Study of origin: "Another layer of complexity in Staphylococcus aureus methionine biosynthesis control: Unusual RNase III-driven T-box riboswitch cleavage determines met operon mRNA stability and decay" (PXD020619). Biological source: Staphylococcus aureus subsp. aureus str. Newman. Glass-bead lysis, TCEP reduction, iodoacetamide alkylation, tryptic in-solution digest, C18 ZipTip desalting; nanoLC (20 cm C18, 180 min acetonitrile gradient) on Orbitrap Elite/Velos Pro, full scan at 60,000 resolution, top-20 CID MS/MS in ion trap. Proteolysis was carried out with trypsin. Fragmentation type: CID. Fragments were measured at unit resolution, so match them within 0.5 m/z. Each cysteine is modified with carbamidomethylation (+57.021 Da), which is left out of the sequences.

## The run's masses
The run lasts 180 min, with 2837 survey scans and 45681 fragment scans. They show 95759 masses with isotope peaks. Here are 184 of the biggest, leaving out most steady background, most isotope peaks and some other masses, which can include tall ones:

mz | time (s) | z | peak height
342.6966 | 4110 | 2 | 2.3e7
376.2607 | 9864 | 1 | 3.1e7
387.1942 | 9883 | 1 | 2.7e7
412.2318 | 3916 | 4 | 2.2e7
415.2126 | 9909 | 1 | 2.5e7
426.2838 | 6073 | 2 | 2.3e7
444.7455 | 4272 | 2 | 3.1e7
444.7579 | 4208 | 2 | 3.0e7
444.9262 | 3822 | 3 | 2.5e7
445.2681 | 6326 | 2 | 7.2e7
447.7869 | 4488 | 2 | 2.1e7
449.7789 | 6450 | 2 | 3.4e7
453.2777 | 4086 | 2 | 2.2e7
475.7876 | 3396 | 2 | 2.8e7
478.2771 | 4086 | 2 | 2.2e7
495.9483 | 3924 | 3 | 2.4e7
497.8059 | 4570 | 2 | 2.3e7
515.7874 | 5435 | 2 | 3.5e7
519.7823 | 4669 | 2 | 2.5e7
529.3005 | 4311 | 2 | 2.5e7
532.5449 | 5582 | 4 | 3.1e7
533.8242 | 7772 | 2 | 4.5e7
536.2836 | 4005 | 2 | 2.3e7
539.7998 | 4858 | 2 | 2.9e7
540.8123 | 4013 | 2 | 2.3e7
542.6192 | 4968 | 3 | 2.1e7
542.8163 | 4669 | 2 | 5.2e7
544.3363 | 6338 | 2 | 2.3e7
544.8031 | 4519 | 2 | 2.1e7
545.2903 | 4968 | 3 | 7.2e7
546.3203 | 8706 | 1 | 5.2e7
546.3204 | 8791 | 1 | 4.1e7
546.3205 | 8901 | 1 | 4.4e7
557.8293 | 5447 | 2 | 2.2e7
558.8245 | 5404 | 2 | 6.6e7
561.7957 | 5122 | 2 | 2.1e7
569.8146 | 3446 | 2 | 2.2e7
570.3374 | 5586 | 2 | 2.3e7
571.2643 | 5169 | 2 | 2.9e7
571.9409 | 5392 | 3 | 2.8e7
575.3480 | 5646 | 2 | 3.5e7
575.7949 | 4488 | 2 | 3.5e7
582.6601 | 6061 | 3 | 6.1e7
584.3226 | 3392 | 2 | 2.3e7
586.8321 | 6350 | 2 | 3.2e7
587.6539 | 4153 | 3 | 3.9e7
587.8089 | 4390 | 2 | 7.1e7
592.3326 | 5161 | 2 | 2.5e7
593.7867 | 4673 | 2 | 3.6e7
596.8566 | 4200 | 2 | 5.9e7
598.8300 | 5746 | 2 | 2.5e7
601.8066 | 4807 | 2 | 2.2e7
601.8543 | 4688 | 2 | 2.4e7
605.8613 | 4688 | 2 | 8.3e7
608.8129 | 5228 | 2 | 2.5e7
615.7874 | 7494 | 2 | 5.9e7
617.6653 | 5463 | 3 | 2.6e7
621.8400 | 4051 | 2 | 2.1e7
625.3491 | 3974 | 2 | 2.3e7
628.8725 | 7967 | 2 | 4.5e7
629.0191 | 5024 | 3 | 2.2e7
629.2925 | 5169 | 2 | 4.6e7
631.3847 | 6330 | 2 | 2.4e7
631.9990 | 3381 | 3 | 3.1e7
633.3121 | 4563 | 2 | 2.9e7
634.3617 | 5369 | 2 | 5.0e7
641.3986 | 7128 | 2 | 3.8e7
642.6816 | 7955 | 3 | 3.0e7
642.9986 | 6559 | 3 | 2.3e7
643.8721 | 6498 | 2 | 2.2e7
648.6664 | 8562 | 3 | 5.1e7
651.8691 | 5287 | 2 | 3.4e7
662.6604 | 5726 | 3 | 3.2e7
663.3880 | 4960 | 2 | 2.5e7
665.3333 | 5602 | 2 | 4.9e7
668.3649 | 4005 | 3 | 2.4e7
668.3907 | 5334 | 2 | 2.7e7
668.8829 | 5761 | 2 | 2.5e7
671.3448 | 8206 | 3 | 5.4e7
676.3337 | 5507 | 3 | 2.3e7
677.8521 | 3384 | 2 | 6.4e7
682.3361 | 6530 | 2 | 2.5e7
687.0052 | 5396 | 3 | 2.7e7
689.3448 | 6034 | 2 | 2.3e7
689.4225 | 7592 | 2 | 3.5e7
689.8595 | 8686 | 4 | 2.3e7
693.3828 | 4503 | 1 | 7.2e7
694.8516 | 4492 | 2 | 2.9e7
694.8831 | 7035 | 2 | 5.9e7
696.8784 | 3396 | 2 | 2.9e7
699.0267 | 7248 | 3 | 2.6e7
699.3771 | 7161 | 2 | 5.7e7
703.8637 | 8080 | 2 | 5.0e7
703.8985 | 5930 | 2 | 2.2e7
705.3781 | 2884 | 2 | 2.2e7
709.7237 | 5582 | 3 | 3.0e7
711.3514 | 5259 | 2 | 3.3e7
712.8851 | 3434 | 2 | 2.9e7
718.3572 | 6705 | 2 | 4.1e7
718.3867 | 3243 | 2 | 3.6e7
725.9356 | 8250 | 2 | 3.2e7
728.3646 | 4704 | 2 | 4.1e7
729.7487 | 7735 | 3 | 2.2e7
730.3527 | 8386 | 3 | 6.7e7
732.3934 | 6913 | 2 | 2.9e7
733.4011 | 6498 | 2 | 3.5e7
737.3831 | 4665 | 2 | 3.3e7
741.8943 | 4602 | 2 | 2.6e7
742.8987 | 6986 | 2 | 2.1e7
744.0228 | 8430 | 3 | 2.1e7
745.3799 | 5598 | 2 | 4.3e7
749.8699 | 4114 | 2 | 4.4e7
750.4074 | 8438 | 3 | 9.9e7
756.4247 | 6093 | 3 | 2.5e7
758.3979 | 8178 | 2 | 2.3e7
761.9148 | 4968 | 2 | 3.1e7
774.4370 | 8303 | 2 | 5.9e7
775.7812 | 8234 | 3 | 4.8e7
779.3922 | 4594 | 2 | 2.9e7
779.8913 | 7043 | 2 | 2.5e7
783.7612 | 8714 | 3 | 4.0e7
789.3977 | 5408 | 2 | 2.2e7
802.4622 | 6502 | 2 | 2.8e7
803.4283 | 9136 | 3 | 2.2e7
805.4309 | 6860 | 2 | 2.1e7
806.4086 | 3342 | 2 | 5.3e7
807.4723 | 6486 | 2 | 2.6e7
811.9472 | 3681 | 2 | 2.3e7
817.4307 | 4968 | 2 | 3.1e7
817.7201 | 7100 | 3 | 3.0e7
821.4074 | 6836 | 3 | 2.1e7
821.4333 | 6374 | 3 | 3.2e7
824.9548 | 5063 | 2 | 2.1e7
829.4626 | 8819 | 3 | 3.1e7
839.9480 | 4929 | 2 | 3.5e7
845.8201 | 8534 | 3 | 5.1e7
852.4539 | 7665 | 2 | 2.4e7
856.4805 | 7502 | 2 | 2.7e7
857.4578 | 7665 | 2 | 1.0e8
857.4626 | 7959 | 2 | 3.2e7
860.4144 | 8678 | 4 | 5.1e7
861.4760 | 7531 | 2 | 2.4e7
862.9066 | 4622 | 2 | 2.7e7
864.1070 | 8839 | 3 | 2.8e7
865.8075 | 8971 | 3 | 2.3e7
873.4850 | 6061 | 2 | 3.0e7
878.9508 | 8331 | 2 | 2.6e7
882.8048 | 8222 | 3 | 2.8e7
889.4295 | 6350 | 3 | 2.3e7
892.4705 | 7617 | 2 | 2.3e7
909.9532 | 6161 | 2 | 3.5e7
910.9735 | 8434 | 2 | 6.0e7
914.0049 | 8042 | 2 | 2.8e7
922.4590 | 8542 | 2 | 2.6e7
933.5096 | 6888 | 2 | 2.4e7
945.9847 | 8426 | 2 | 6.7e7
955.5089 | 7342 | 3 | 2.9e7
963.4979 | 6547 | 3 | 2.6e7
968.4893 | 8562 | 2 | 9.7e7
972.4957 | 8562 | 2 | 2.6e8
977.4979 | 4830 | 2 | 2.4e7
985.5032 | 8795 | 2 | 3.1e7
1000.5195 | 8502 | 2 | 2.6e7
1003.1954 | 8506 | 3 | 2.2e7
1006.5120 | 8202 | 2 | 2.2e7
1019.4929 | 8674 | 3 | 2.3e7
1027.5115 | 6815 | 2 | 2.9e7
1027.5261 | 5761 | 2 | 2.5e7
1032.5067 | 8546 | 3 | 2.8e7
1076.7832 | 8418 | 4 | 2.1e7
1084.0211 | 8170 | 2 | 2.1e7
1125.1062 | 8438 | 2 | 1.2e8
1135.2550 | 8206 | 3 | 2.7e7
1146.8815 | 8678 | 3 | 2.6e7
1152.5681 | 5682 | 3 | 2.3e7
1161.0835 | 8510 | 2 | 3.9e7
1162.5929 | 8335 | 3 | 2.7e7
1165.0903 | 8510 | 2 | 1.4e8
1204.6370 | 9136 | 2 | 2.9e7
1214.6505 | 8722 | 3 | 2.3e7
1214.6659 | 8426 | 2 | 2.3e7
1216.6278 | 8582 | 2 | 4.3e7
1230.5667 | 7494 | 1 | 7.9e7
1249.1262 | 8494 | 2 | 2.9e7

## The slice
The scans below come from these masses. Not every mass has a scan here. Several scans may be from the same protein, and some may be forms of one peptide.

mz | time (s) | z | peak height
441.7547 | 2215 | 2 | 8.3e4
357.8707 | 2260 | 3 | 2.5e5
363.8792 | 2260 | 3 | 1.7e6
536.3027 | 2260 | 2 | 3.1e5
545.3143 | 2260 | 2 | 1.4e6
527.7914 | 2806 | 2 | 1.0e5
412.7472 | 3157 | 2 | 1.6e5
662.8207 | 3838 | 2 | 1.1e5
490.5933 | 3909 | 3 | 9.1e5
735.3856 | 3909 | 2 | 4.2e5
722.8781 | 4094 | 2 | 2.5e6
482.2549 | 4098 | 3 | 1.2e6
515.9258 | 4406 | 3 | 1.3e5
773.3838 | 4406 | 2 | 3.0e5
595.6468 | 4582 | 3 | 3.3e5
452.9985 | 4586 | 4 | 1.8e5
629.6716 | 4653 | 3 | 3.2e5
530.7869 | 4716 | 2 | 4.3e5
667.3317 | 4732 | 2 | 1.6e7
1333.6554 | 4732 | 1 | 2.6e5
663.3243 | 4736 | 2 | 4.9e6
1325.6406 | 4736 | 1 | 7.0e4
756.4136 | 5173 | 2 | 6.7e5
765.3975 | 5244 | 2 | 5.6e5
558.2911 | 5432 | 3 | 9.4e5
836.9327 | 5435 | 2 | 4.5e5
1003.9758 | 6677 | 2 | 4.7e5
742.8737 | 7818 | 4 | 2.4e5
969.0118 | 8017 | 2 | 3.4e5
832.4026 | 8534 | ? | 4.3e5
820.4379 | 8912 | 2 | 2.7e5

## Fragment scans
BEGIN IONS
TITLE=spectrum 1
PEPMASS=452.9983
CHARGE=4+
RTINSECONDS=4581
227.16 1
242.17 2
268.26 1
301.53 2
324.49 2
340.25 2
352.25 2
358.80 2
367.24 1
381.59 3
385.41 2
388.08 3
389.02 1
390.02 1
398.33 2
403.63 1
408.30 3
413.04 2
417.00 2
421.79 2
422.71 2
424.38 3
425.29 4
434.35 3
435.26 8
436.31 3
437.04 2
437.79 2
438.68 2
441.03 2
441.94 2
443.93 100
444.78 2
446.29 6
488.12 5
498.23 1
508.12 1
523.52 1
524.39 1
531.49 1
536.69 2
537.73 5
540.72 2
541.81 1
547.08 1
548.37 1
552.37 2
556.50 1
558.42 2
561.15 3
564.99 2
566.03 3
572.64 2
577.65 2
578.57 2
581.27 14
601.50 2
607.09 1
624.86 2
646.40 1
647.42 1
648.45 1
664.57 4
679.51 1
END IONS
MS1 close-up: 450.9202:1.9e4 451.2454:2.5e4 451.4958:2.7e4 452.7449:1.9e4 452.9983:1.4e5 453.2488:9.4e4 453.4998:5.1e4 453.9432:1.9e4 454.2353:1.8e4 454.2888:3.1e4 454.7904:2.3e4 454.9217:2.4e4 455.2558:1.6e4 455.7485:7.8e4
What each peak is:
y9++ 537.73
y10++ +S 581.27
y11++ +S 624.86
b4 561.15
Sequence: K(+8.01)FNYSSVMEVPK(+8.01)IDK(+8.01)
Match probability: 0.95
From: Large ribosomal subunit protein uL5 (rplE, A6QJ80)

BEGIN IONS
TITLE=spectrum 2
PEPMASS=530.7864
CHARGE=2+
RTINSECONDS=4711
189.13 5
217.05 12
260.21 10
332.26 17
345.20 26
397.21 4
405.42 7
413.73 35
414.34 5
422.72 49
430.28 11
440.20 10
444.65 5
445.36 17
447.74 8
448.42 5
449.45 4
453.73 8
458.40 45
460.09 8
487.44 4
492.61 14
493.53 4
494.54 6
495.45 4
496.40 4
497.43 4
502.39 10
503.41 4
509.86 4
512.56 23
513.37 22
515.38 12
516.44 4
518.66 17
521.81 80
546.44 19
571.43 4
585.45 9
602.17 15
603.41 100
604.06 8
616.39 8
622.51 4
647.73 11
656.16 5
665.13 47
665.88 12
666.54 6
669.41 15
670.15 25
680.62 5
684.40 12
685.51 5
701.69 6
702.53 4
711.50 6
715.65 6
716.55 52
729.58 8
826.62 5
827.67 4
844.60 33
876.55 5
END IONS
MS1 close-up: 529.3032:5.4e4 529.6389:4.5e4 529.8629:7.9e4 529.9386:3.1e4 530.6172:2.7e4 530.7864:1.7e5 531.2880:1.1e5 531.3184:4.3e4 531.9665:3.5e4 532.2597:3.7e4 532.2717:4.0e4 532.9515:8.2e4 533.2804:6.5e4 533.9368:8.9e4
What each peak is:
y2 +FR(+10.01) 332.26
y3 +L 445.36
y4 +T 546.44
y5 +G 603.41
y6 +L 716.55
y7 +Q 844.60
y7++ 422.72
b2 +SE 217.05
b3 +Q 345.20
b4 +L 458.40
b5 +G 515.38
b6 +T 616.39
b7 +L 729.58
b8 +F 876.55
y5-H2O 585.45
y7-H2O 826.62
b7-H2O 711.50
a2 189.13
a4 430.28
prec-H2O++ 521.81
b5 isotope 516.44
Sequence: SEQLGTLFR(+10.01)
Match probability: 0.99
From: Aerobactin biosynthesis IucA/IucC family protein (NWMN_2082, A0A0H3K9S8)

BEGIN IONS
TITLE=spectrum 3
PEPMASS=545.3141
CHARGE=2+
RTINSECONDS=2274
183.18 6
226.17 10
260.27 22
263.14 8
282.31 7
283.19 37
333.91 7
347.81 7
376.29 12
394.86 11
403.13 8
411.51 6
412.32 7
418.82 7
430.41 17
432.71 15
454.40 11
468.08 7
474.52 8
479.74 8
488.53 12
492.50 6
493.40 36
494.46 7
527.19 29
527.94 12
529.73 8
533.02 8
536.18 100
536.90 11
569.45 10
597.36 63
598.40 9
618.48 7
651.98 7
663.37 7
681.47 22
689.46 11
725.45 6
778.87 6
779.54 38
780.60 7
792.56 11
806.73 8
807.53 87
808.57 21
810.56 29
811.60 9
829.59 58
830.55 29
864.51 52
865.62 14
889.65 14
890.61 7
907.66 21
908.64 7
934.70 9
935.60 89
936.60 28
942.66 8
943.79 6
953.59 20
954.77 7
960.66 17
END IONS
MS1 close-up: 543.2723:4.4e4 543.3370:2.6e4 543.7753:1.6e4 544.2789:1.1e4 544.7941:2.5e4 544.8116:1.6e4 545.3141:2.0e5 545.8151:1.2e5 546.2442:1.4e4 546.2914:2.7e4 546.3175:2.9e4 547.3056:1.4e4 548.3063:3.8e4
What each peak is:
y2 +AK(+8.01) 226.17
y3 +G 283.19
y5 +PI 493.40
y7 +GM 681.47
y8 +E 810.56
b5 597.36
b7 +PI 807.53
b8 +G 864.51
b9 +A 935.60
b2-NH3 263.14
prec-H2O++ 536.18
y5 isotope 494.46
b5 isotope 598.40
b7 isotope 808.57
y8 isotope 811.60
b8 isotope 865.62
b9 isotope 936.60
Sequence: LR(+10.01)EGMPIGAK(+8.01)
Match probability: 0.99
From: Large ribosomal subunit protein uL5 (rplE, A6QJ80)

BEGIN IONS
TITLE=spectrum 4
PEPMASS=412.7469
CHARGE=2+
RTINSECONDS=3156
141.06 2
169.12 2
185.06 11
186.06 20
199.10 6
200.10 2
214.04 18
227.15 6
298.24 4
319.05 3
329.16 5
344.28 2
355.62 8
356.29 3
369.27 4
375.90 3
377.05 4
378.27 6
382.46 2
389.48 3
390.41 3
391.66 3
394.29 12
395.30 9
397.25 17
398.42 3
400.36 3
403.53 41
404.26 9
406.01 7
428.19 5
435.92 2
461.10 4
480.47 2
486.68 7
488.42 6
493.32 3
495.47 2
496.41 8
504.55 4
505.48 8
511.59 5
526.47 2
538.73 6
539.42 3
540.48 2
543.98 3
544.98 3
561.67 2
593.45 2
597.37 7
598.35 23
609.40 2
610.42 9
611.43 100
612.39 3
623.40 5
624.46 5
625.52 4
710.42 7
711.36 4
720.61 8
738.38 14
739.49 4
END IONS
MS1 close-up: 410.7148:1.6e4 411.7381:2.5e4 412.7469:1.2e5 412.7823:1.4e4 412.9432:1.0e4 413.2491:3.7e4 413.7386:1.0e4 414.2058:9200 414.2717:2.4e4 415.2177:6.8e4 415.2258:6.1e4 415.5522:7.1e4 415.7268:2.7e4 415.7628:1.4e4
What each peak is:
y1 +R(+10.01) 185.06
y2 +L 298.24
y3 +V 397.25
y4 +V 496.41
y5 +D 611.43
y6 +V 710.42
y6++ 355.62
b2 +NV 214.04
b3 +D 329.16
b4 +V 428.19
b6-NH3 623.40
a2 186.06
prec-H2O++ 403.53
y3 isotope 398.42
y6 isotope 711.36
Sequence: NVDVVLR(+10.01)
Match probability: 0.99
From: Uncharacterized protein (NWMN_1499, A0A0H3K8U2)

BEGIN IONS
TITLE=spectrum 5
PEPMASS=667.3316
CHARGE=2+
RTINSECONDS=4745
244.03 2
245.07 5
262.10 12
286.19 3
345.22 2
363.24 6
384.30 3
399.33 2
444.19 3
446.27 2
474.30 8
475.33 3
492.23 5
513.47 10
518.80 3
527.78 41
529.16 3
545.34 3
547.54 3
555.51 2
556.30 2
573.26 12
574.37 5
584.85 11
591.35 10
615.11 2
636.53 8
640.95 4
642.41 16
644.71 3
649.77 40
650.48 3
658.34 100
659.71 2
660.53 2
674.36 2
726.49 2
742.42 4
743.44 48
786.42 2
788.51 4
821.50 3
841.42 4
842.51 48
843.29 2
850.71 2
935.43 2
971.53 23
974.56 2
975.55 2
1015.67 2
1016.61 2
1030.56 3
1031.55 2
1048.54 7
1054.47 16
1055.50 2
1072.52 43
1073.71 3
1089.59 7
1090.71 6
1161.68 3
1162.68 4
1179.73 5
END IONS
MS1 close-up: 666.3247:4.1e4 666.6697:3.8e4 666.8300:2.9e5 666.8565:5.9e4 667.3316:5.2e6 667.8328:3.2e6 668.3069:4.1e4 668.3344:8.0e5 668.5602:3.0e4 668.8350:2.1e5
What each peak is:
y2 +MK(+8.01) 286.19
y3 +L 399.33
y4 +N 513.47
y5 +E 642.41
y6 +T 743.44
y7 +V 842.51
y8 +E 971.53
y9 +T 1072.52
b2 +FN 262.10
b3 +T 363.24
b4 +E 492.23
b5 +V 591.35
b7 +TE 821.50
b8 +N 935.43
b9 +L 1048.54
b10 +M 1179.73
y6-NH3 726.49
y9-H2O++ 527.78
y10-H2O++ 584.85
b2-NH3 245.07
b3-H2O 345.22
b4-H2O 474.30
b5-H2O 573.26
b6-H2O 674.36
b9-H2O 1030.56
b10-H2O 1161.68
prec-H2O++ 658.34
y9 isotope 1073.71
Sequence: FNTEVTENLMK(+8.01)
Match probability: 0.99
From: Large ribosomal subunit protein uL5 (rplE, A6QJ80)

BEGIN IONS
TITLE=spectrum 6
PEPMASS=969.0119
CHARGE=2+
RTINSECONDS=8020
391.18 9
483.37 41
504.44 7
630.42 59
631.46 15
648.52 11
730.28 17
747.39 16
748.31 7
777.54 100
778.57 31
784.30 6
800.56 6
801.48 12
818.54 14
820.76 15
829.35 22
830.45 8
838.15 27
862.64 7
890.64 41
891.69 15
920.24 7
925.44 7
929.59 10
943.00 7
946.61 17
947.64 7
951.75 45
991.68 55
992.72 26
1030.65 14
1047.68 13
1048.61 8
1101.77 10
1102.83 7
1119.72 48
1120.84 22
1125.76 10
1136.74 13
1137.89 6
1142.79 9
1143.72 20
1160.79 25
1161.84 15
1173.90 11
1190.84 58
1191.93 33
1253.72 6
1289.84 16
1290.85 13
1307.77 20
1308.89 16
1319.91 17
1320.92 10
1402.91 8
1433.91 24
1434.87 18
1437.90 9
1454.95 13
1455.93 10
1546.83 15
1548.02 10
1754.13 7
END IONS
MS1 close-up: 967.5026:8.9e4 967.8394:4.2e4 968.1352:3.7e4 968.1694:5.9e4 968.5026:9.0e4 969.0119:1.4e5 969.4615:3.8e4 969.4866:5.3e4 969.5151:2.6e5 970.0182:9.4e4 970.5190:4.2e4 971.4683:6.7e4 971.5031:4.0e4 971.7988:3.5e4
What each peak is:
y5 483.37
y6 +F 630.42
y7 +F 777.54
y8 +L 890.64
y9 +T 991.68
y10 +Q 1119.72
y11 +A 1190.84
y12 +E 1319.91
y13 +N 1433.91
y14 +L 1546.83
y15++ +Q 838.15
b3 +VYQ 391.18
b4 +L 504.44
b6 +NE 747.39
b7 +A 818.54
b8 +Q 946.61
b9 +T 1047.68
b10 +L 1160.79
b11 +F 1307.77
b12 +F 1454.95
y10-H2O 1101.77
b7-H2O 800.56
b7-NH3 801.48
b8-NH3 929.59
b9-NH3 1030.65
b10-H2O 1142.79
b10-NH3 1143.72
b11-H2O 1289.84
b12-NH3 1437.90
y6 isotope 631.46
b6 isotope 748.31
y7 isotope 778.57
y8 isotope 891.69
b8 isotope 947.64
y9 isotope 992.72
b9 isotope 1048.61
y10-H2O isotope 1102.83
y10 isotope 1120.84
b10 isotope 1161.84
y11 isotope 1191.93
b11-H2O isotope 1290.85
b11 isotope 1308.89
y12 isotope 1320.92
y13 isotope 1434.87
b12 isotope 1455.93
y14 isotope 1548.02
Sequence: VYQLNEAQTLFFGGLAR(+10.01)
Match probability: 0.99
From: Uncharacterized protein (NWMN_1499, A0A0H3K8U2)

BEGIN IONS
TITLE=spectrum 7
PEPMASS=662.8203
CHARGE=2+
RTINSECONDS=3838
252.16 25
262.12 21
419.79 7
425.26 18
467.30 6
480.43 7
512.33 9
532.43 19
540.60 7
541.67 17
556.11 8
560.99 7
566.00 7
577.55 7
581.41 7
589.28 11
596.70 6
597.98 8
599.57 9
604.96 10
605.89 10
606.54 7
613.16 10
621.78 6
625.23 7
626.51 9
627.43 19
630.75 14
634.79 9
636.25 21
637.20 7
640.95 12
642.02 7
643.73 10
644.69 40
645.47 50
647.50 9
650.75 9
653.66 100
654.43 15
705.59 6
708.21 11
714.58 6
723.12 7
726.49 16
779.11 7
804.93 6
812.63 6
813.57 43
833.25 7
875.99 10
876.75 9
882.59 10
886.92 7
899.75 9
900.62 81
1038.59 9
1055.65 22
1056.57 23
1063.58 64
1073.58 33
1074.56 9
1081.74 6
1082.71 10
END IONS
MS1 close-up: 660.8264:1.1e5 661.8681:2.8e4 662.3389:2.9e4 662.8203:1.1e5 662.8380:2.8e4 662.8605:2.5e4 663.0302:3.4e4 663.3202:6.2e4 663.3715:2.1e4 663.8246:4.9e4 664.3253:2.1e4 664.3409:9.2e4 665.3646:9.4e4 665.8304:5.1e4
What each peak is:
y2 +PK(+8.01) 252.16
y4 +EV 480.43
y5 +M(+15.99) 627.43
y6 +V 726.49
y7 +S 813.57
y8 +S 900.62
y9 +Y 1063.58
y9++ 532.43
y10++ +N 589.28
b2 +FN 262.12
b3 +Y 425.26
b4 +S 512.33
b9 1073.58
b5-H2O 581.41
b9-NH3 1056.57
prec-H2O++ 653.66
b9 isotope 1074.56
Sequence: FNYSSVM(+15.99)EVPK(+8.01)
Match probability: 0.99
From: Large ribosomal subunit protein uL5 (rplE, A6QJ80)

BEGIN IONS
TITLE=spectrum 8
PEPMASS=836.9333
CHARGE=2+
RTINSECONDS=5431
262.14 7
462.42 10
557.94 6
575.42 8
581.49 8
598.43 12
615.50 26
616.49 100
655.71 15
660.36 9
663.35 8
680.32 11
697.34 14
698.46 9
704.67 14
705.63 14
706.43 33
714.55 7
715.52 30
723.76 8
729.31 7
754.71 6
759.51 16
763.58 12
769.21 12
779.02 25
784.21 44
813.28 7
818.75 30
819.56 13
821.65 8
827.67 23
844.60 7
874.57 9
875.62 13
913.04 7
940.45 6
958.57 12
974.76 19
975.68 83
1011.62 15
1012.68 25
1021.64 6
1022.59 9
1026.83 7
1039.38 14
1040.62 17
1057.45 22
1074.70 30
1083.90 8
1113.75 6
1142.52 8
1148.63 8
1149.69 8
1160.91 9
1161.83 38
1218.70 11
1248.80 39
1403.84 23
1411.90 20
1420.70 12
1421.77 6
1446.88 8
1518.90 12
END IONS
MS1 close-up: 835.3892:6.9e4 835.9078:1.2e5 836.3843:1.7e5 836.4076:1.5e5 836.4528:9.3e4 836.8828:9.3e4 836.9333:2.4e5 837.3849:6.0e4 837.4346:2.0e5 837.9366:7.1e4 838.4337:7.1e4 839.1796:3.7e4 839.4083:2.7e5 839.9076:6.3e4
Relative to scan 7, this peptide measures about 348.23 Da heavier. The peaks in common include that scan's b2. Moved by the same mass: scan 7's y5 to 975.68 (y8 here), y6 to 1074.70 (y9 here), y7 to 1161.83 (y10 here), y8 to 1248.80 (y11 here), y9 to 1411.90 (y12 here).
What each peak is:
y5 616.49
y6 +V 715.52
y7 +E 844.60
y8 +M 975.68
y9 +V 1074.70
y10 +S 1161.83
y11 +S 1248.80
y12 +Y 1411.90
y12++ 706.43
y13++ +N 763.58
b2 +FN 262.14
b6 698.46
b8 +ME 958.57
b9 +V 1057.45
b12 +PK(+8.01)I 1403.84
b13 +D 1518.90
y5-H2O 598.43
y13-H2O++ 754.71
b6-H2O 680.32
b8-H2O 940.45
b9-NH3 1040.62
Sequence: FNYSSVMEVPK(+8.01)IDK(+8.01)
Match probability: 0.99
From: Large ribosomal subunit protein uL5 (rplE, A6QJ80)

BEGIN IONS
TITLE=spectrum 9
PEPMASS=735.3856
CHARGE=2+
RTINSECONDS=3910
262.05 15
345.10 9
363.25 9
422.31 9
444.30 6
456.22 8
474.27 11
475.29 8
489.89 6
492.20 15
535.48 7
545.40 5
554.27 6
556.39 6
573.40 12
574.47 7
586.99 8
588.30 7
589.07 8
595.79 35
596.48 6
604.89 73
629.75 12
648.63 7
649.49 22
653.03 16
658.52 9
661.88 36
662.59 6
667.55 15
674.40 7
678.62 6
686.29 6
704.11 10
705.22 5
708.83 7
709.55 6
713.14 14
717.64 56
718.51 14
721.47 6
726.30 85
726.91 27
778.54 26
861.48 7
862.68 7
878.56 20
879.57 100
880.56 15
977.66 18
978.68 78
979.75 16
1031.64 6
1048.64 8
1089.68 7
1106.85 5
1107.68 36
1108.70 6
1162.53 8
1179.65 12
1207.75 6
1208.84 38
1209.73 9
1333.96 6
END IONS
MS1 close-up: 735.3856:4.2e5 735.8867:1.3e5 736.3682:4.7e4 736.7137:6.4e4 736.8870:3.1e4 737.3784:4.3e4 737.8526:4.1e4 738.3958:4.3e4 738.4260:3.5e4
Relative to scan 5, the neutral mass is about 136.11 Da heavier. Shared peaks include scan 5's b3, b4, b9 and b10. Moved by the same mass: that scan's y2 to 422.31 (y3 here), y3 to 535.48 (y4 here), y4 to 649.49 (y5 here), y5 to 778.54 (y6 here), y6 to 879.57 (y7 here).
What each peak is:
y3 +MK(+8.01)K(+8.01) 422.31
y4 +L 535.48
y5 +N 649.49
y6 +E 778.54
y7 +T 879.57
y8 +V 978.68
y8++ 489.89
y9 +E 1107.68
y10 +T 1208.84
y10++ 604.89
y11++ +N 661.88
b3 +FNT 363.25
b4 +E 492.20
b9 1048.64
b10 +M 1179.65
b11++ +K(+8.01) 658.52
y7-H2O 861.48
y9-H2O 1089.68
y9-H2O++ 545.40
y11-H2O++ 653.03
b3-H2O 345.10
b4-H2O 474.27
b5-H2O 573.40
b6-H2O 674.40
b9-NH3 1031.64
b10-NH3 1162.53
prec-H2O++ 726.30
y7 isotope 880.56
y8 isotope 979.75
y9 isotope 1108.70
y10 isotope 1209.73
Sequence: FNTEVTENLMK(+8.01)K(+8.01)
Match probability: 0.99
From: Large ribosomal subunit protein uL5 (rplE, A6QJ80)

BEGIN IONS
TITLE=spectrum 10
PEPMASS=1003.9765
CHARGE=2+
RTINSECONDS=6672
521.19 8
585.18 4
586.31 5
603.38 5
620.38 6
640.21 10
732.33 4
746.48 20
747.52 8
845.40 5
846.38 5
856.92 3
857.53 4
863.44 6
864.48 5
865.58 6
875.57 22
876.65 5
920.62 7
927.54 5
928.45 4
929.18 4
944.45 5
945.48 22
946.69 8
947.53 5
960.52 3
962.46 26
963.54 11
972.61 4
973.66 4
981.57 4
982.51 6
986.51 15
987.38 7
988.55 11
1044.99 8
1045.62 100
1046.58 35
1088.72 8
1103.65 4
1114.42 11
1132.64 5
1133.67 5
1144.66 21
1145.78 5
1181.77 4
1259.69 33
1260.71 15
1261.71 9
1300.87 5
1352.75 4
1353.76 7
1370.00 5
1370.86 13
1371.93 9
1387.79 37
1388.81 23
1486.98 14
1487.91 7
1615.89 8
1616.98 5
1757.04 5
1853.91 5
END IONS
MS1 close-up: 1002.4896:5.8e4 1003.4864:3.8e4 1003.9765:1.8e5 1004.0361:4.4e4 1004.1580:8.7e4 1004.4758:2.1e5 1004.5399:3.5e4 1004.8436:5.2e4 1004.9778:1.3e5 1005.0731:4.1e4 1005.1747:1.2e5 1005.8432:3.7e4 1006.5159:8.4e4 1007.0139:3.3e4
What each peak is:
y6 746.48
y7 +E 875.57
y8 +L 988.55
y9 +G 1045.62
y10 +V 1144.66
y11 +D 1259.69
y12 +Q 1387.79
y13 +V 1486.98
y14 +E 1615.89
y15++ +N 865.58
b4 521.19
b5 +V 620.38
b7 +QD 863.44
b8 +V 962.46
b10 +GL 1132.64
y7-H2O 857.53
b5-NH3 603.38
b7-H2O 845.40
b8-H2O 944.45
b8-NH3 945.48
y6 isotope 747.52
b7 isotope 864.48
y7 isotope 876.65
b8 isotope 963.54
y9 isotope 1046.58
y10 isotope 1145.78
y11 isotope 1260.71
y12 isotope 1388.81
y13 isotope 1487.91
y14 isotope 1616.98
Sequence: NYNEVQDVGLESEDFLK(+8.01)
Match probability: 0.99
From: Uncharacterized protein (NWMN_1499, A0A0H3K8U2)

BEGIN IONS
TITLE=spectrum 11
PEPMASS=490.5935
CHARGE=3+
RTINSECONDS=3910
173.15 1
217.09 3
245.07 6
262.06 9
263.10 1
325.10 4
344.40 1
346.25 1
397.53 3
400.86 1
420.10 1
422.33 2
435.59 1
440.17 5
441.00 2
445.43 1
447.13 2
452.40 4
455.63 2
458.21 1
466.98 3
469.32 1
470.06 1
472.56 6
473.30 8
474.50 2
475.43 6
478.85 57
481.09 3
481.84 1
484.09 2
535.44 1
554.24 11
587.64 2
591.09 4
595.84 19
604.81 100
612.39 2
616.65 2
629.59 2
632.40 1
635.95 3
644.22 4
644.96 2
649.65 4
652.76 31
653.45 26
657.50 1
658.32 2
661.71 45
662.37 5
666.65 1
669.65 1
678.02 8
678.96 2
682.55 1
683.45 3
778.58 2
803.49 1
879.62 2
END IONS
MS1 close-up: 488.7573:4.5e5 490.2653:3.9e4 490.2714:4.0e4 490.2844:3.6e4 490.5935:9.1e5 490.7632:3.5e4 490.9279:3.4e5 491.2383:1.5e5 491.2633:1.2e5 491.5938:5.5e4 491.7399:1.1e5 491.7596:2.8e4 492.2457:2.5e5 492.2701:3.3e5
The same neutral mass as scan 9, at another charge and at about the same time. Shared peaks include scan 9's y6, y10++ and y11++.
What each peak is:
y6 778.58
y7++ +T 440.17
y9++ +EV 554.24
y10++ +T 604.81
y11++ +N 661.71
b2 +FN 262.06
b5 +TEV 591.09
y10-H2O++ 595.84
y11-H2O++ 652.76
b2-NH3 245.07
Sequence: FNTEVTENLMK(+8.01)K(+8.01)
Match probability: 0.99
From: Large ribosomal subunit protein uL5 (rplE, A6QJ80)

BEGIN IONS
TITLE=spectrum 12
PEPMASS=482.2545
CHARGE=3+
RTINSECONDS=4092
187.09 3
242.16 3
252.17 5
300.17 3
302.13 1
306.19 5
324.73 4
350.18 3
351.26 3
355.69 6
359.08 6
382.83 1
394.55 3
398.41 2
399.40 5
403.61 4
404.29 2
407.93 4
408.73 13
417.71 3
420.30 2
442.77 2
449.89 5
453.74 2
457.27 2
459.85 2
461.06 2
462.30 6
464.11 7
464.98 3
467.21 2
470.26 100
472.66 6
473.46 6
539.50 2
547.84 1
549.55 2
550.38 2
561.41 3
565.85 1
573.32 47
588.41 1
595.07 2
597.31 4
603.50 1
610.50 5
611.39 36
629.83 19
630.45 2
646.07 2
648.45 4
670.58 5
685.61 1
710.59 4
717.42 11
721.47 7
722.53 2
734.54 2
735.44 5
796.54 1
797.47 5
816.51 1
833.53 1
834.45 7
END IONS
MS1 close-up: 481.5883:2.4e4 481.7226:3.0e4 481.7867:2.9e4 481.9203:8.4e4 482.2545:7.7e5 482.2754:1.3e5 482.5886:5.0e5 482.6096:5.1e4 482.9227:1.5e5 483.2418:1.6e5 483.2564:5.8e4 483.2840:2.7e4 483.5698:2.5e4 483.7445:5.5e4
What each peak is:
y2 +PK(+8.01) 252.17
y5 +MEV 611.39
y6 +V 710.59
y7 +S 797.47
y7++ 399.40
b4 561.41
b5 +S 648.45
b5++ 324.73
b6 +S 735.44
b7 +V 834.45
b7++ 417.71
b10++ +MEV 597.31
y4-H2O 462.30
b6-H2O 717.42
b7-H2O++ 408.73
Sequence: K(+8.01)FNYSSVMEVPK(+8.01)
Match probability: 0.99
From: Large ribosomal subunit protein uL5 (rplE, A6QJ80)

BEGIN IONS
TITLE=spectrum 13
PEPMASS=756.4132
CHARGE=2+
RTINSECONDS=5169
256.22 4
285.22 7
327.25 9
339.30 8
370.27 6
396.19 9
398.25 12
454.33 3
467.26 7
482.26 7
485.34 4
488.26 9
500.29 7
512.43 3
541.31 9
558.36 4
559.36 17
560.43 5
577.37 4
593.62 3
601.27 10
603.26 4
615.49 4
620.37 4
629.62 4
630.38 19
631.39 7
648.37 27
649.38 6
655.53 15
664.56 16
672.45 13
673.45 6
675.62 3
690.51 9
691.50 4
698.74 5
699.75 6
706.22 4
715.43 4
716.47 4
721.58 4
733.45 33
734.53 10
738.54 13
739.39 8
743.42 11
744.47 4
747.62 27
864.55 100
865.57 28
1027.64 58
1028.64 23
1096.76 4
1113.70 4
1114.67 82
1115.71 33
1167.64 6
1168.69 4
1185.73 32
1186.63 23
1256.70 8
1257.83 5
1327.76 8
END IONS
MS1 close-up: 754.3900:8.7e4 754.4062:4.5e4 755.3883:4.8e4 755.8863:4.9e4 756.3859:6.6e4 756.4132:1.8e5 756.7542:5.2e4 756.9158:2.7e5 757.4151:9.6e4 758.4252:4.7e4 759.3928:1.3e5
What each peak is:
y3 +SPK(+8.01) 339.30
y4 +D 454.33
y5 +S 541.31
y8 +LPL 864.55
y9 +Y 1027.64
y10 +S 1114.67
y11 +A 1185.73
y12 +A 1256.70
y13 +A 1327.76
y13++ 664.56
b3 +IAA 256.22
b4 +A 327.25
b5 +A 398.25
b6 +S 485.34
b7 +Y 648.37
y10-H2O 1096.76
y11-H2O 1167.64
y13-H2O++ 655.53
b6-H2O 467.26
b7-H2O 630.38
b8-H2O 743.42
a5 370.27
a8 or y7-H2O 733.45
prec-H2O++ 747.62
b7-H2O isotope 631.39
b7 isotope 649.38
y8 isotope 865.57
y9 isotope 1028.64
y10 isotope 1115.71
y11 isotope 1186.63
y12 isotope 1257.83
Sequence: IAAAASYLPLSDSPK(+8.01)
Match probability: 0.99
From: Diadenylate cyclase (dacA, A0A0H3K9U9)

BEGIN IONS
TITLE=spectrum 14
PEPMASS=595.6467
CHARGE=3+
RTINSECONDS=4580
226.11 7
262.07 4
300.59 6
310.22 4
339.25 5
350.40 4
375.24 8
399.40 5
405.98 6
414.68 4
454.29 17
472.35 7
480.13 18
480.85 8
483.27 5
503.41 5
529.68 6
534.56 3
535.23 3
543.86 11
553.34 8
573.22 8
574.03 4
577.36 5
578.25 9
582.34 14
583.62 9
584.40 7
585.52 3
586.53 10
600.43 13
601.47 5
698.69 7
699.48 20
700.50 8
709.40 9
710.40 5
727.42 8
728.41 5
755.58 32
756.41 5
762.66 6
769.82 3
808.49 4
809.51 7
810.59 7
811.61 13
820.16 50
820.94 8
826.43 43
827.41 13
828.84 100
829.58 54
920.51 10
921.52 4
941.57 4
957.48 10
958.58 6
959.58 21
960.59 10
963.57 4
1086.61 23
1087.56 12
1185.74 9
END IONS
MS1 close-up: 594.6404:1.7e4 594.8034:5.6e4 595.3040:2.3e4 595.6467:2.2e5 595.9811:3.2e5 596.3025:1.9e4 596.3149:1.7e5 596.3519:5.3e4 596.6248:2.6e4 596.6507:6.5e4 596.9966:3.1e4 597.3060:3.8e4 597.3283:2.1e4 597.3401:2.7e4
What each peak is:
y2 +DK 262.07
y3 +I 375.24
y4 +K 503.41
y5 +P 600.43
y6 +V 699.48
y6++ 350.40
y8 +ME 959.58
y8++ 480.13
y13++ 755.58
y14++ +F 828.84
b4 553.34
b6 +SS 727.42
b7 +V 826.43
b8 +M 957.48
b9 +E 1086.61
b9++ 543.86
b10 +V 1185.74
b13++ +PKI 762.66
b14++ +D 820.16
y5-H2O 582.34
y8-H2O 941.57
b6-H2O 709.40
b7-H2O 808.49
y5 isotope 601.47
y6 isotope 700.50
b6 isotope 728.41
b7 isotope 827.41
b8 isotope 958.58
y8 isotope 960.59
b9 isotope 1087.56
Sequence: KFNYSSVMEVPKIDK
Match probability: 0.99
From: Large ribosomal subunit protein uL5 (rplE, A6QJ80)

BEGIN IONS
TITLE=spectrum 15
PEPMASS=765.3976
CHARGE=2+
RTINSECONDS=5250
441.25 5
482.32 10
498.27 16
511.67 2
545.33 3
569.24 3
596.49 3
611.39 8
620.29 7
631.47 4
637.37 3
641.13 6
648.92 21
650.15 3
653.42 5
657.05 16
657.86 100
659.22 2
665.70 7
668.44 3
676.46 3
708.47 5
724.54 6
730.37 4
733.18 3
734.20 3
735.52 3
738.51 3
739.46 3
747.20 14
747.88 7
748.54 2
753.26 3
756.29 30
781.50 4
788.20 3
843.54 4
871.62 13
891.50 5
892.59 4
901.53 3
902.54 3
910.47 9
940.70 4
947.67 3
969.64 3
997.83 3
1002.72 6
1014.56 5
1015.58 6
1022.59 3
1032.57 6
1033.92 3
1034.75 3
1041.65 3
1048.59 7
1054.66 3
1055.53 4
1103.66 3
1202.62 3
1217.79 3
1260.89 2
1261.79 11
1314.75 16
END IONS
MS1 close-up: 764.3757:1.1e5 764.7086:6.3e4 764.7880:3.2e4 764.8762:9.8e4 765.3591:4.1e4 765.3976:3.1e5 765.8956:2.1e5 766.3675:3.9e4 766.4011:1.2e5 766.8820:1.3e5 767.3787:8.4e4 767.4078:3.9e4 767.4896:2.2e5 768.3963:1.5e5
What each peak is:
y4 441.25
y5 +G 498.27
y6 +I 611.39
y7 +L 724.54
y8 +F 871.62
y10 +TM 1103.66
y12 +PN 1314.75
y12++ 657.86
y13++ +T 708.47
b9 1032.57
y12-H2O++ 648.92
b8-H2O 901.53
b9-H2O 1014.56
b9-NH3 1015.58
a8 891.50
prec-H2O++ 756.29
Sequence: NTPNTMFLIGSAQK(+8.01)
Match probability: 0.99
From: Teichoic acid D-alanine hydrolase (fmtA, O50608)

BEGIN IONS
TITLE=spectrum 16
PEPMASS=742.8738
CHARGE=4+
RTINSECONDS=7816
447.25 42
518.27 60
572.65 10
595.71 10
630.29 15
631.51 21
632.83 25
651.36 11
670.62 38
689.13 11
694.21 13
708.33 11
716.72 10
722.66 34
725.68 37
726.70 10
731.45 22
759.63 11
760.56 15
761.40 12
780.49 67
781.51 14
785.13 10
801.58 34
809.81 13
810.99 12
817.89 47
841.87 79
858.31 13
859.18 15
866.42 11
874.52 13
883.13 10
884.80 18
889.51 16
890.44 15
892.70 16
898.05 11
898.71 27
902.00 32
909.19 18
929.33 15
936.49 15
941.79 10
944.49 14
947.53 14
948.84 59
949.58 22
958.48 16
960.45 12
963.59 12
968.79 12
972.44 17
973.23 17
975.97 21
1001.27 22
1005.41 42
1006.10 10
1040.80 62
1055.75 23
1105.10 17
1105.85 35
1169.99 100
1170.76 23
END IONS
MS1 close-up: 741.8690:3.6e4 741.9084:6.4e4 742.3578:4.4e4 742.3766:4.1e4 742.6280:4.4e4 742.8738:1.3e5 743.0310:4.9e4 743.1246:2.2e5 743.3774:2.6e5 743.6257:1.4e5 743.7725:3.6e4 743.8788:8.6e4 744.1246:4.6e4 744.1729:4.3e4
What each peak is:
y3 +FDR(+10.01) 447.25
y4 +A 518.27
y7 +EEI 889.51
y8 +A 960.45
b15++ 948.84
b16++ +L 1005.41
b16+++ 670.62
b17++ +A 1040.80
b18++ +E 1105.10
b19++ +E 1169.99
b19+++ 780.49
b20+++ +I 817.89
b21+++ +A 841.87
y5 or b10++ 631.51
Sequence: YIDDR(+10.01)PYNITQHQLQLAEEIAFDR(+10.01)
Match probability: 0.90
From: Purine nucleoside phosphorylase SAV1187 (SAV1187, Q99US8)

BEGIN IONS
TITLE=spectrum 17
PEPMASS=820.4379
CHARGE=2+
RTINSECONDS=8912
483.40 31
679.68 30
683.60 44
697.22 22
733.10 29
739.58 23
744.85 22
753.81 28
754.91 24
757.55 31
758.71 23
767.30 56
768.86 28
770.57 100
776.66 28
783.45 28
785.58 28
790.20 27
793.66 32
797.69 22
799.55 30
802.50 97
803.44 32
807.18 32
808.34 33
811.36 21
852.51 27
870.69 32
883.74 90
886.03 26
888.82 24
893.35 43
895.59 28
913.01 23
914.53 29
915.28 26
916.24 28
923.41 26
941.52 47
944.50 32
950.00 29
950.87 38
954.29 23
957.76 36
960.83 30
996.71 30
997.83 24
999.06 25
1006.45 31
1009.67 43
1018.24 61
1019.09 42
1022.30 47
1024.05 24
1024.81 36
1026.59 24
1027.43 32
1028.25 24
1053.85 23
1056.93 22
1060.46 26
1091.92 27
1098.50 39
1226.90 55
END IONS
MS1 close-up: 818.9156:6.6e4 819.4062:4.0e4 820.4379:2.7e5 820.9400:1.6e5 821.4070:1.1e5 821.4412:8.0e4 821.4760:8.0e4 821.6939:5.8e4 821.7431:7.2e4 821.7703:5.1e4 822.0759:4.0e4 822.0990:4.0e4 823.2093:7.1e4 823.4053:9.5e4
What each peak is:
y4 483.40
y6 +SI 683.60
y7 +S 770.57
y8 +L 883.74
y9 +L 996.71
y11 +DD 1226.90
b7 757.55
b8 +L 870.69
b9 +S 957.76
b7-H2O 739.58
b8-H2O 852.51
b10-H2O 1026.59
y9 isotope 997.83
Sequence: GWGIDDLLSSIANIR(+10.01)
Match probability: 0.80
From: Uncharacterized protein (NWMN_1499, A0A0H3K8U2), if the peptide is right

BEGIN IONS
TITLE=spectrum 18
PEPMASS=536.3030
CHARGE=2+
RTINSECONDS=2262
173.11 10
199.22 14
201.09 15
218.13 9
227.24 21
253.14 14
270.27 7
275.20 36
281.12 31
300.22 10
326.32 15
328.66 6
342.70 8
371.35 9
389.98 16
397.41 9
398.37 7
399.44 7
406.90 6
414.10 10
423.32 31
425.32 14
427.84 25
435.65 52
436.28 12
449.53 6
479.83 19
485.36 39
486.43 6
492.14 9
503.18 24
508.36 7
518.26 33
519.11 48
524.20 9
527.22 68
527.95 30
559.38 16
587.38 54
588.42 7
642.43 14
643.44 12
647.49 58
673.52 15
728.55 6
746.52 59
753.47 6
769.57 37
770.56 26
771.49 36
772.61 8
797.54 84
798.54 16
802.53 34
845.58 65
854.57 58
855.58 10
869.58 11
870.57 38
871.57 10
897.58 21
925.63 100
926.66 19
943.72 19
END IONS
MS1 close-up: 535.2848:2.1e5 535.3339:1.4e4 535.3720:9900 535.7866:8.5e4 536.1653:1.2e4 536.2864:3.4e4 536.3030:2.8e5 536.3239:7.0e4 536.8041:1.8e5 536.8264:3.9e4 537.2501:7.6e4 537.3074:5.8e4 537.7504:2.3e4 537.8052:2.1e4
What each peak is:
y2 +AK 218.13
y3 +G 275.20
y5 +PI 485.36
y7 +GM 673.52
y8 +E 802.53
y9++ +R 479.83
b2 +LR 270.27
b5 +EGM 587.38
b7 +PI 797.54
b8 +G 854.57
b8++ 427.84
b9 +A 925.63
a5 559.38
a9 897.58
a3 or y4-NH3 371.35
prec-H2O++ 527.22
y5 isotope 486.43
b5 isotope 588.42
b7 isotope 798.54
b8 isotope 855.58
b9 isotope 926.66
Sequence: LREGMPIGAK
Match probability: 0.99
From: Large ribosomal subunit protein uL5 (rplE, A6QJ80)

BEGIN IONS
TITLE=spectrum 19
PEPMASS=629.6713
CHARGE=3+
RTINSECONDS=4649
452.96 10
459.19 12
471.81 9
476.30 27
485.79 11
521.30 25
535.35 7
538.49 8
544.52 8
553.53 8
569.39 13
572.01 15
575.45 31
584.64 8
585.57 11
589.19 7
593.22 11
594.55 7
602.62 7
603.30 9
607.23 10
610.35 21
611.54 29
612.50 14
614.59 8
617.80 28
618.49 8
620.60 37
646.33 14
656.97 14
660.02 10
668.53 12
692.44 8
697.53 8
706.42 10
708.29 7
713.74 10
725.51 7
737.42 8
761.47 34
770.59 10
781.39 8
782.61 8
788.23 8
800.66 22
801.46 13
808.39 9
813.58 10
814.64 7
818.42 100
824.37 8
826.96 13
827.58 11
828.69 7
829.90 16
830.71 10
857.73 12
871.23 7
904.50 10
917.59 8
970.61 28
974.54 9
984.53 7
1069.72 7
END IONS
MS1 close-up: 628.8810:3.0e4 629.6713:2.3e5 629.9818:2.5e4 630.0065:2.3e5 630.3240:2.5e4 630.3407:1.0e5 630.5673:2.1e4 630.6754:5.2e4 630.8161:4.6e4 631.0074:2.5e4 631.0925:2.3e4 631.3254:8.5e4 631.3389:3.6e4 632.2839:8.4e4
What each peak is:
y4 476.30
y5 +V 575.45
y6 +A 646.33
y7 +D 761.47
y8 +G 818.42
y9 +V 917.59
y10 +G 974.54
y11++ +M 553.53
y12++ +N 610.35
y13++ +V 660.02
b5 569.39
b6 +V 668.53
b7 +N 782.61
b9 +MG 970.61
b9++ 485.79
b10 +V 1069.72
b10++ 535.35
b13++ +GDA 656.97
b14++ +V 706.42
b15++ +Q 770.59
b16++ +N 827.58
b17++ +S 871.23
b14-H2O++ 697.53
Sequence: IDKIVVNMGVGDAVQNSK
Match probability: 0.99
From: Large ribosomal subunit protein uL5 (rplE, A6QJ80)

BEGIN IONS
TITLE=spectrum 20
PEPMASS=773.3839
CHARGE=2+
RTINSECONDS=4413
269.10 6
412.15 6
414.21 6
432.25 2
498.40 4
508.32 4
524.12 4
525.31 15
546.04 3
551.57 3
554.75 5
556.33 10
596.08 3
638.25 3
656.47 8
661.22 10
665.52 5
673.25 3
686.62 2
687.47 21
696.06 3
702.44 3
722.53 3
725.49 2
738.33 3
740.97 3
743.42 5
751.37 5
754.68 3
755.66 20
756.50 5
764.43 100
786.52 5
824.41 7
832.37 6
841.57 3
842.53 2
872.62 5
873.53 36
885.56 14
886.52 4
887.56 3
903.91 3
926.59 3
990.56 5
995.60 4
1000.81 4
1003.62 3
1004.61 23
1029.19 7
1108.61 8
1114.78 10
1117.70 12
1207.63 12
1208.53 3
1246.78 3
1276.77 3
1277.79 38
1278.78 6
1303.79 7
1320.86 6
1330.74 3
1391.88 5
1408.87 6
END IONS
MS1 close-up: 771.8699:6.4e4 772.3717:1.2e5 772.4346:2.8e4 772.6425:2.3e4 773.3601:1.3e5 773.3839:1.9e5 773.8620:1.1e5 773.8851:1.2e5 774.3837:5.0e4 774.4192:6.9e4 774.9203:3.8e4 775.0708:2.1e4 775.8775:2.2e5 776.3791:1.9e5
What each peak is:
y5 551.57
y8 +GNY 885.56
y9 +D 1000.81
y10 +N 1114.78
y11 +Y 1277.79
y12 +M 1408.87
b2 +HM 269.10
b3 +Y 432.25
b5 +ND 661.22
b7 +GN 832.37
b8 +Y 995.60
b9 +L 1108.61
b10 +V 1207.63
b11 +L 1320.86
b3-H2O 414.21
b11-NH3 1303.79
b12-H2O++ 687.47
prec-H2O++ 764.43
y8 isotope 886.52
b10 isotope 1208.53
y11 isotope 1278.78
Sequence: HMYNDGNYLVLAK(+8.01)
Match probability: 0.99
From: Teichoic acid D-alanine hydrolase (fmtA, O50608)

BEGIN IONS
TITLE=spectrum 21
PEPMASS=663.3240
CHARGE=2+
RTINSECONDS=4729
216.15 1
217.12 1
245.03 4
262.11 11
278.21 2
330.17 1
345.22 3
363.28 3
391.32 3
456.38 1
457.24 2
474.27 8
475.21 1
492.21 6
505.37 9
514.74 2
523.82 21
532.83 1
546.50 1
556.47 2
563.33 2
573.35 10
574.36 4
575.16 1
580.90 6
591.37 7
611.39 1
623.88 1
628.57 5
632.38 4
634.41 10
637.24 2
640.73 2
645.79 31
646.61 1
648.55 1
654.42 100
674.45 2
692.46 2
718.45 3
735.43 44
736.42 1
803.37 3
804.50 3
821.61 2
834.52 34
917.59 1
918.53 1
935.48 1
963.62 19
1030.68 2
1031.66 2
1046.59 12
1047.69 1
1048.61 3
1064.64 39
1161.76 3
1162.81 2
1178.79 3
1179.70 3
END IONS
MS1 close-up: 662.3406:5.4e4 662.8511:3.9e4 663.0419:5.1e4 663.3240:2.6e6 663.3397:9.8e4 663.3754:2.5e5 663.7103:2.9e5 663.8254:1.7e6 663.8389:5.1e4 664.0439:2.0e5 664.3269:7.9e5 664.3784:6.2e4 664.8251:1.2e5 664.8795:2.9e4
Relative to scan 5, the neutral mass is about 8.02 Da lighter. Shared peaks include that scan's b2, b3, b4, b5, b8, b9 and b10. Shifted by that mass: scan 5's y2 to 278.21, y3 to 391.32, y4 to 505.37, y5 to 634.41, y6 to 735.43.
What each peak is:
y2 +MK 278.21
y3 +L 391.32
y4 +N 505.37
y5 +E 634.41
y6 +T 735.43
y7 +V 834.52
y8 +E 963.62
y9 +T 1064.64
y10 +N 1178.79
b2 +FN 262.11
b3 +T 363.28
b4 +E 492.21
b5 +V 591.37
b8 +TEN 935.48
b9 +L 1048.61
b10 +M 1179.70
y6-NH3 718.45
y9-H2O 1046.59
y9-H2O++ 523.82
y10-H2O++ 580.90
b3-H2O 345.22
b4-H2O 474.27
b5-H2O 573.35
b6-H2O 674.45
b7-H2O 803.37
b9-H2O 1030.68
b9-NH3 1031.66
prec-H2O++ 654.42
y6 isotope 736.42
y9-H2O isotope 1047.69
Sequence: FNTEVTENLMK
Match probability: 0.99
From: Large ribosomal subunit protein uL5 (rplE, A6QJ80)

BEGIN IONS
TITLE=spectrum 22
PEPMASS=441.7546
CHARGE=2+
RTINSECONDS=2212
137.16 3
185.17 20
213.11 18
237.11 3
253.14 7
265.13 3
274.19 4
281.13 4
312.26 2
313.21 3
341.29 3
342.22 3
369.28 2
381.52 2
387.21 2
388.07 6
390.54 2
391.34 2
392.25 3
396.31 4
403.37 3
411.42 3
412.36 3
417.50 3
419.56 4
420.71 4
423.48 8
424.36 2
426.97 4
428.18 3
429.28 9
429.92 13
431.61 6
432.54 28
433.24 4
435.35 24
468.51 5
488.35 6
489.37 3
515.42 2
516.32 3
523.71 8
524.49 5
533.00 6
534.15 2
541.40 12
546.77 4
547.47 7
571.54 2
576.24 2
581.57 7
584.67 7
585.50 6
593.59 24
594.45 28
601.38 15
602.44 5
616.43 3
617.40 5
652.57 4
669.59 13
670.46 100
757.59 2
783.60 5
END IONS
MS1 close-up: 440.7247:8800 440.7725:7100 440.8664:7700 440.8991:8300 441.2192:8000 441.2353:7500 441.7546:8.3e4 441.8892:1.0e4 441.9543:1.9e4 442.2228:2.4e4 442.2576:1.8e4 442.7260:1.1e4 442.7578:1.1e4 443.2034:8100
What each peak is:
y3 +TGK(+8.01) 313.21
y4 +V 412.36
y5 +E 541.40
y6 +E 670.46
y7 +I 783.60
b2 +VI 213.11
b3 +E 342.22
y1-H2O 137.16
a2 185.17
prec-H2O++ 432.54
Sequence: VIEEVTGK(+8.01)
Match probability: 0.98
From: Teichoic acid D-alanine hydrolase (fmtA, O50608)

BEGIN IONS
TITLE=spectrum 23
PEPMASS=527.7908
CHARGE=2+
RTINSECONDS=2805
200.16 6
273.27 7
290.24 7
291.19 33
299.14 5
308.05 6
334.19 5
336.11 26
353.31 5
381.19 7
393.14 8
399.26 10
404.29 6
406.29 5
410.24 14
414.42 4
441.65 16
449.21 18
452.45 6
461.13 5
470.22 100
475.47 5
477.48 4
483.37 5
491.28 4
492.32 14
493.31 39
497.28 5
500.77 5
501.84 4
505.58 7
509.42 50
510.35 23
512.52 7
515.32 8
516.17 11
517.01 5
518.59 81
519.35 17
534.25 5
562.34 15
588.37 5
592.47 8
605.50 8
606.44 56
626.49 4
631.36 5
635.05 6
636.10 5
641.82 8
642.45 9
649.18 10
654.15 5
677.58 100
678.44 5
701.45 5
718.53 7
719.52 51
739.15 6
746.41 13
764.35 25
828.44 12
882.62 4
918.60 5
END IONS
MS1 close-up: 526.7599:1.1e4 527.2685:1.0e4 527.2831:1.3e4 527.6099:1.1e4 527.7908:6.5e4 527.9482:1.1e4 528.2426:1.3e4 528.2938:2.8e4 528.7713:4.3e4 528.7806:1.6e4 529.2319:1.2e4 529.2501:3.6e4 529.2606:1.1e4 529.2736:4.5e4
What each peak is:
y2 +K(+8.01)K(+8.01) 291.19
y3 +D 406.29
y4 +S 493.31
y5 +L 606.44
y6 +L 719.52
y8++ +GY 470.22
b3 +DGY 336.11
b4 +L 449.21
b5 +L 562.34
b6 +S 649.18
b7 +D 764.35
y2-H2O 273.27
y5-H2O 588.37
y6-H2O 701.45
b6-H2O 631.36
b7-H2O 746.41
a3 308.05
y7++ or b8-H2O++ 441.65
prec-H2O++ 518.59
Sequence: DGYLLSDK(+8.01)K(+8.01)
Match probability: 0.99
From: DUF5067 domain-containing protein (NWMN_0753, A0A0H3K6U8)

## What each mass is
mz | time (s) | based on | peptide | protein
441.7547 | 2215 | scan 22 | VIEEVTGK(+8.01) | fmtA
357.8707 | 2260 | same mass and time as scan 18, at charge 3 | LREGMPIGAK | rplE
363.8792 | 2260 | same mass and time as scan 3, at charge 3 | LR(+10.01)EGMPIGAK(+8.01) | rplE
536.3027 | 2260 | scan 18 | LREGMPIGAK | rplE
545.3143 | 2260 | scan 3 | LR(+10.01)EGMPIGAK(+8.01) | rplE
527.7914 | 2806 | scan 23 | DGYLLSDK(+8.01)K(+8.01) | DUF5067 domain-containing protein (A0A0H3K6U8)
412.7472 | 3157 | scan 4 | NVDVVLR(+10.01) | Uncharacterized protein (A0A0H3K8U2)
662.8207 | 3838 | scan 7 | FNYSSVM(+15.99)EVPK(+8.01) | rplE
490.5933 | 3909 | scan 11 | FNTEVTENLMK(+8.01)K(+8.01) | rplE
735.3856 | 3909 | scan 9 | FNTEVTENLMK(+8.01)K(+8.01) | rplE
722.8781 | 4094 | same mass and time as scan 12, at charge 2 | K(+8.01)FNYSSVMEVPK(+8.01) | rplE
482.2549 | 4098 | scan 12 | K(+8.01)FNYSSVMEVPK(+8.01) | rplE
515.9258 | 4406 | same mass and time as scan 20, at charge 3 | HMYNDGNYLVLAK(+8.01) | fmtA
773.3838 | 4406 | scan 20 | HMYNDGNYLVLAK(+8.01) | fmtA
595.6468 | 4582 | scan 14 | KFNYSSVMEVPKIDK | rplE
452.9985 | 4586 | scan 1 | K(+8.01)FNYSSVMEVPK(+8.01)IDK(+8.01) | rplE
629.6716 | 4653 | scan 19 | IDKIVVNMGVGDAVQNSK | rplE
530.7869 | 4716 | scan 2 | SEQLGTLFR(+10.01) | Aerobactin biosynthesis IucA/IucC family protein (A0A0H3K9S8)
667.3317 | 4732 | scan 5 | FNTEVTENLMK(+8.01) | rplE
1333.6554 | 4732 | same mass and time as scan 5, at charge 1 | FNTEVTENLMK(+8.01) | rplE
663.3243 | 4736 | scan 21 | FNTEVTENLMK | rplE
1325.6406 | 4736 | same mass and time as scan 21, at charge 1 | FNTEVTENLMK | rplE
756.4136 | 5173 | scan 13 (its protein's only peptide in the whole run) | IAAAASYLPLSDSPK(+8.01) | dacA (rests on one peptide)
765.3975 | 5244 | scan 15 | NTPNTMFLIGSAQK(+8.01) | fmtA
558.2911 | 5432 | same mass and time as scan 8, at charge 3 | FNYSSVMEVPK(+8.01)IDK(+8.01) | rplE
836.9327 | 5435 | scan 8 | FNYSSVMEVPK(+8.01)IDK(+8.01) | rplE
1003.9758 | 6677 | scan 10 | NYNEVQDVGLESEDFLK(+8.01) | Uncharacterized protein (A0A0H3K8U2)
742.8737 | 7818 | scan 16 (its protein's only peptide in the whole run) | YIDDR(+10.01)PYNITQHQLQLAEEIAFDR(+10.01) | SAV1187 (rests on one peptide)
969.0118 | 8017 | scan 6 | VYQLNEAQTLFFGGLAR(+10.01) | Uncharacterized protein (A0A0H3K8U2)
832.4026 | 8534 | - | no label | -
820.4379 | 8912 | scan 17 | GWGIDDLLSSIANIR(+10.01) (uncertain) | Uncharacterized protein (A0A0H3K8U2), if the peptide is right

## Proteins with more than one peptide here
- Scans 1, 3, 5, 7, 8, 9, 11, 12, 14, 18, 19 and 21: 8 peptides of Large ribosomal subunit protein uL5 (rplE, A6QJ80). These scans cover residues 8-48 and 79-88 of its 179 residues.
- Scans 4, 6 and 10: 3 peptides of Uncharacterized protein (NWMN_1499, A0A0H3K8U2). These scans cover residues 45-61, 248-264 and 356-362 of its 366 residues. Scan 17 may belong here too.
- Scans 15, 20 and 22: 3 peptides of Teichoic acid D-alanine hydrolase (fmtA, O50608). These scans cover residues 117-130 and 209-229 of its 397 residues.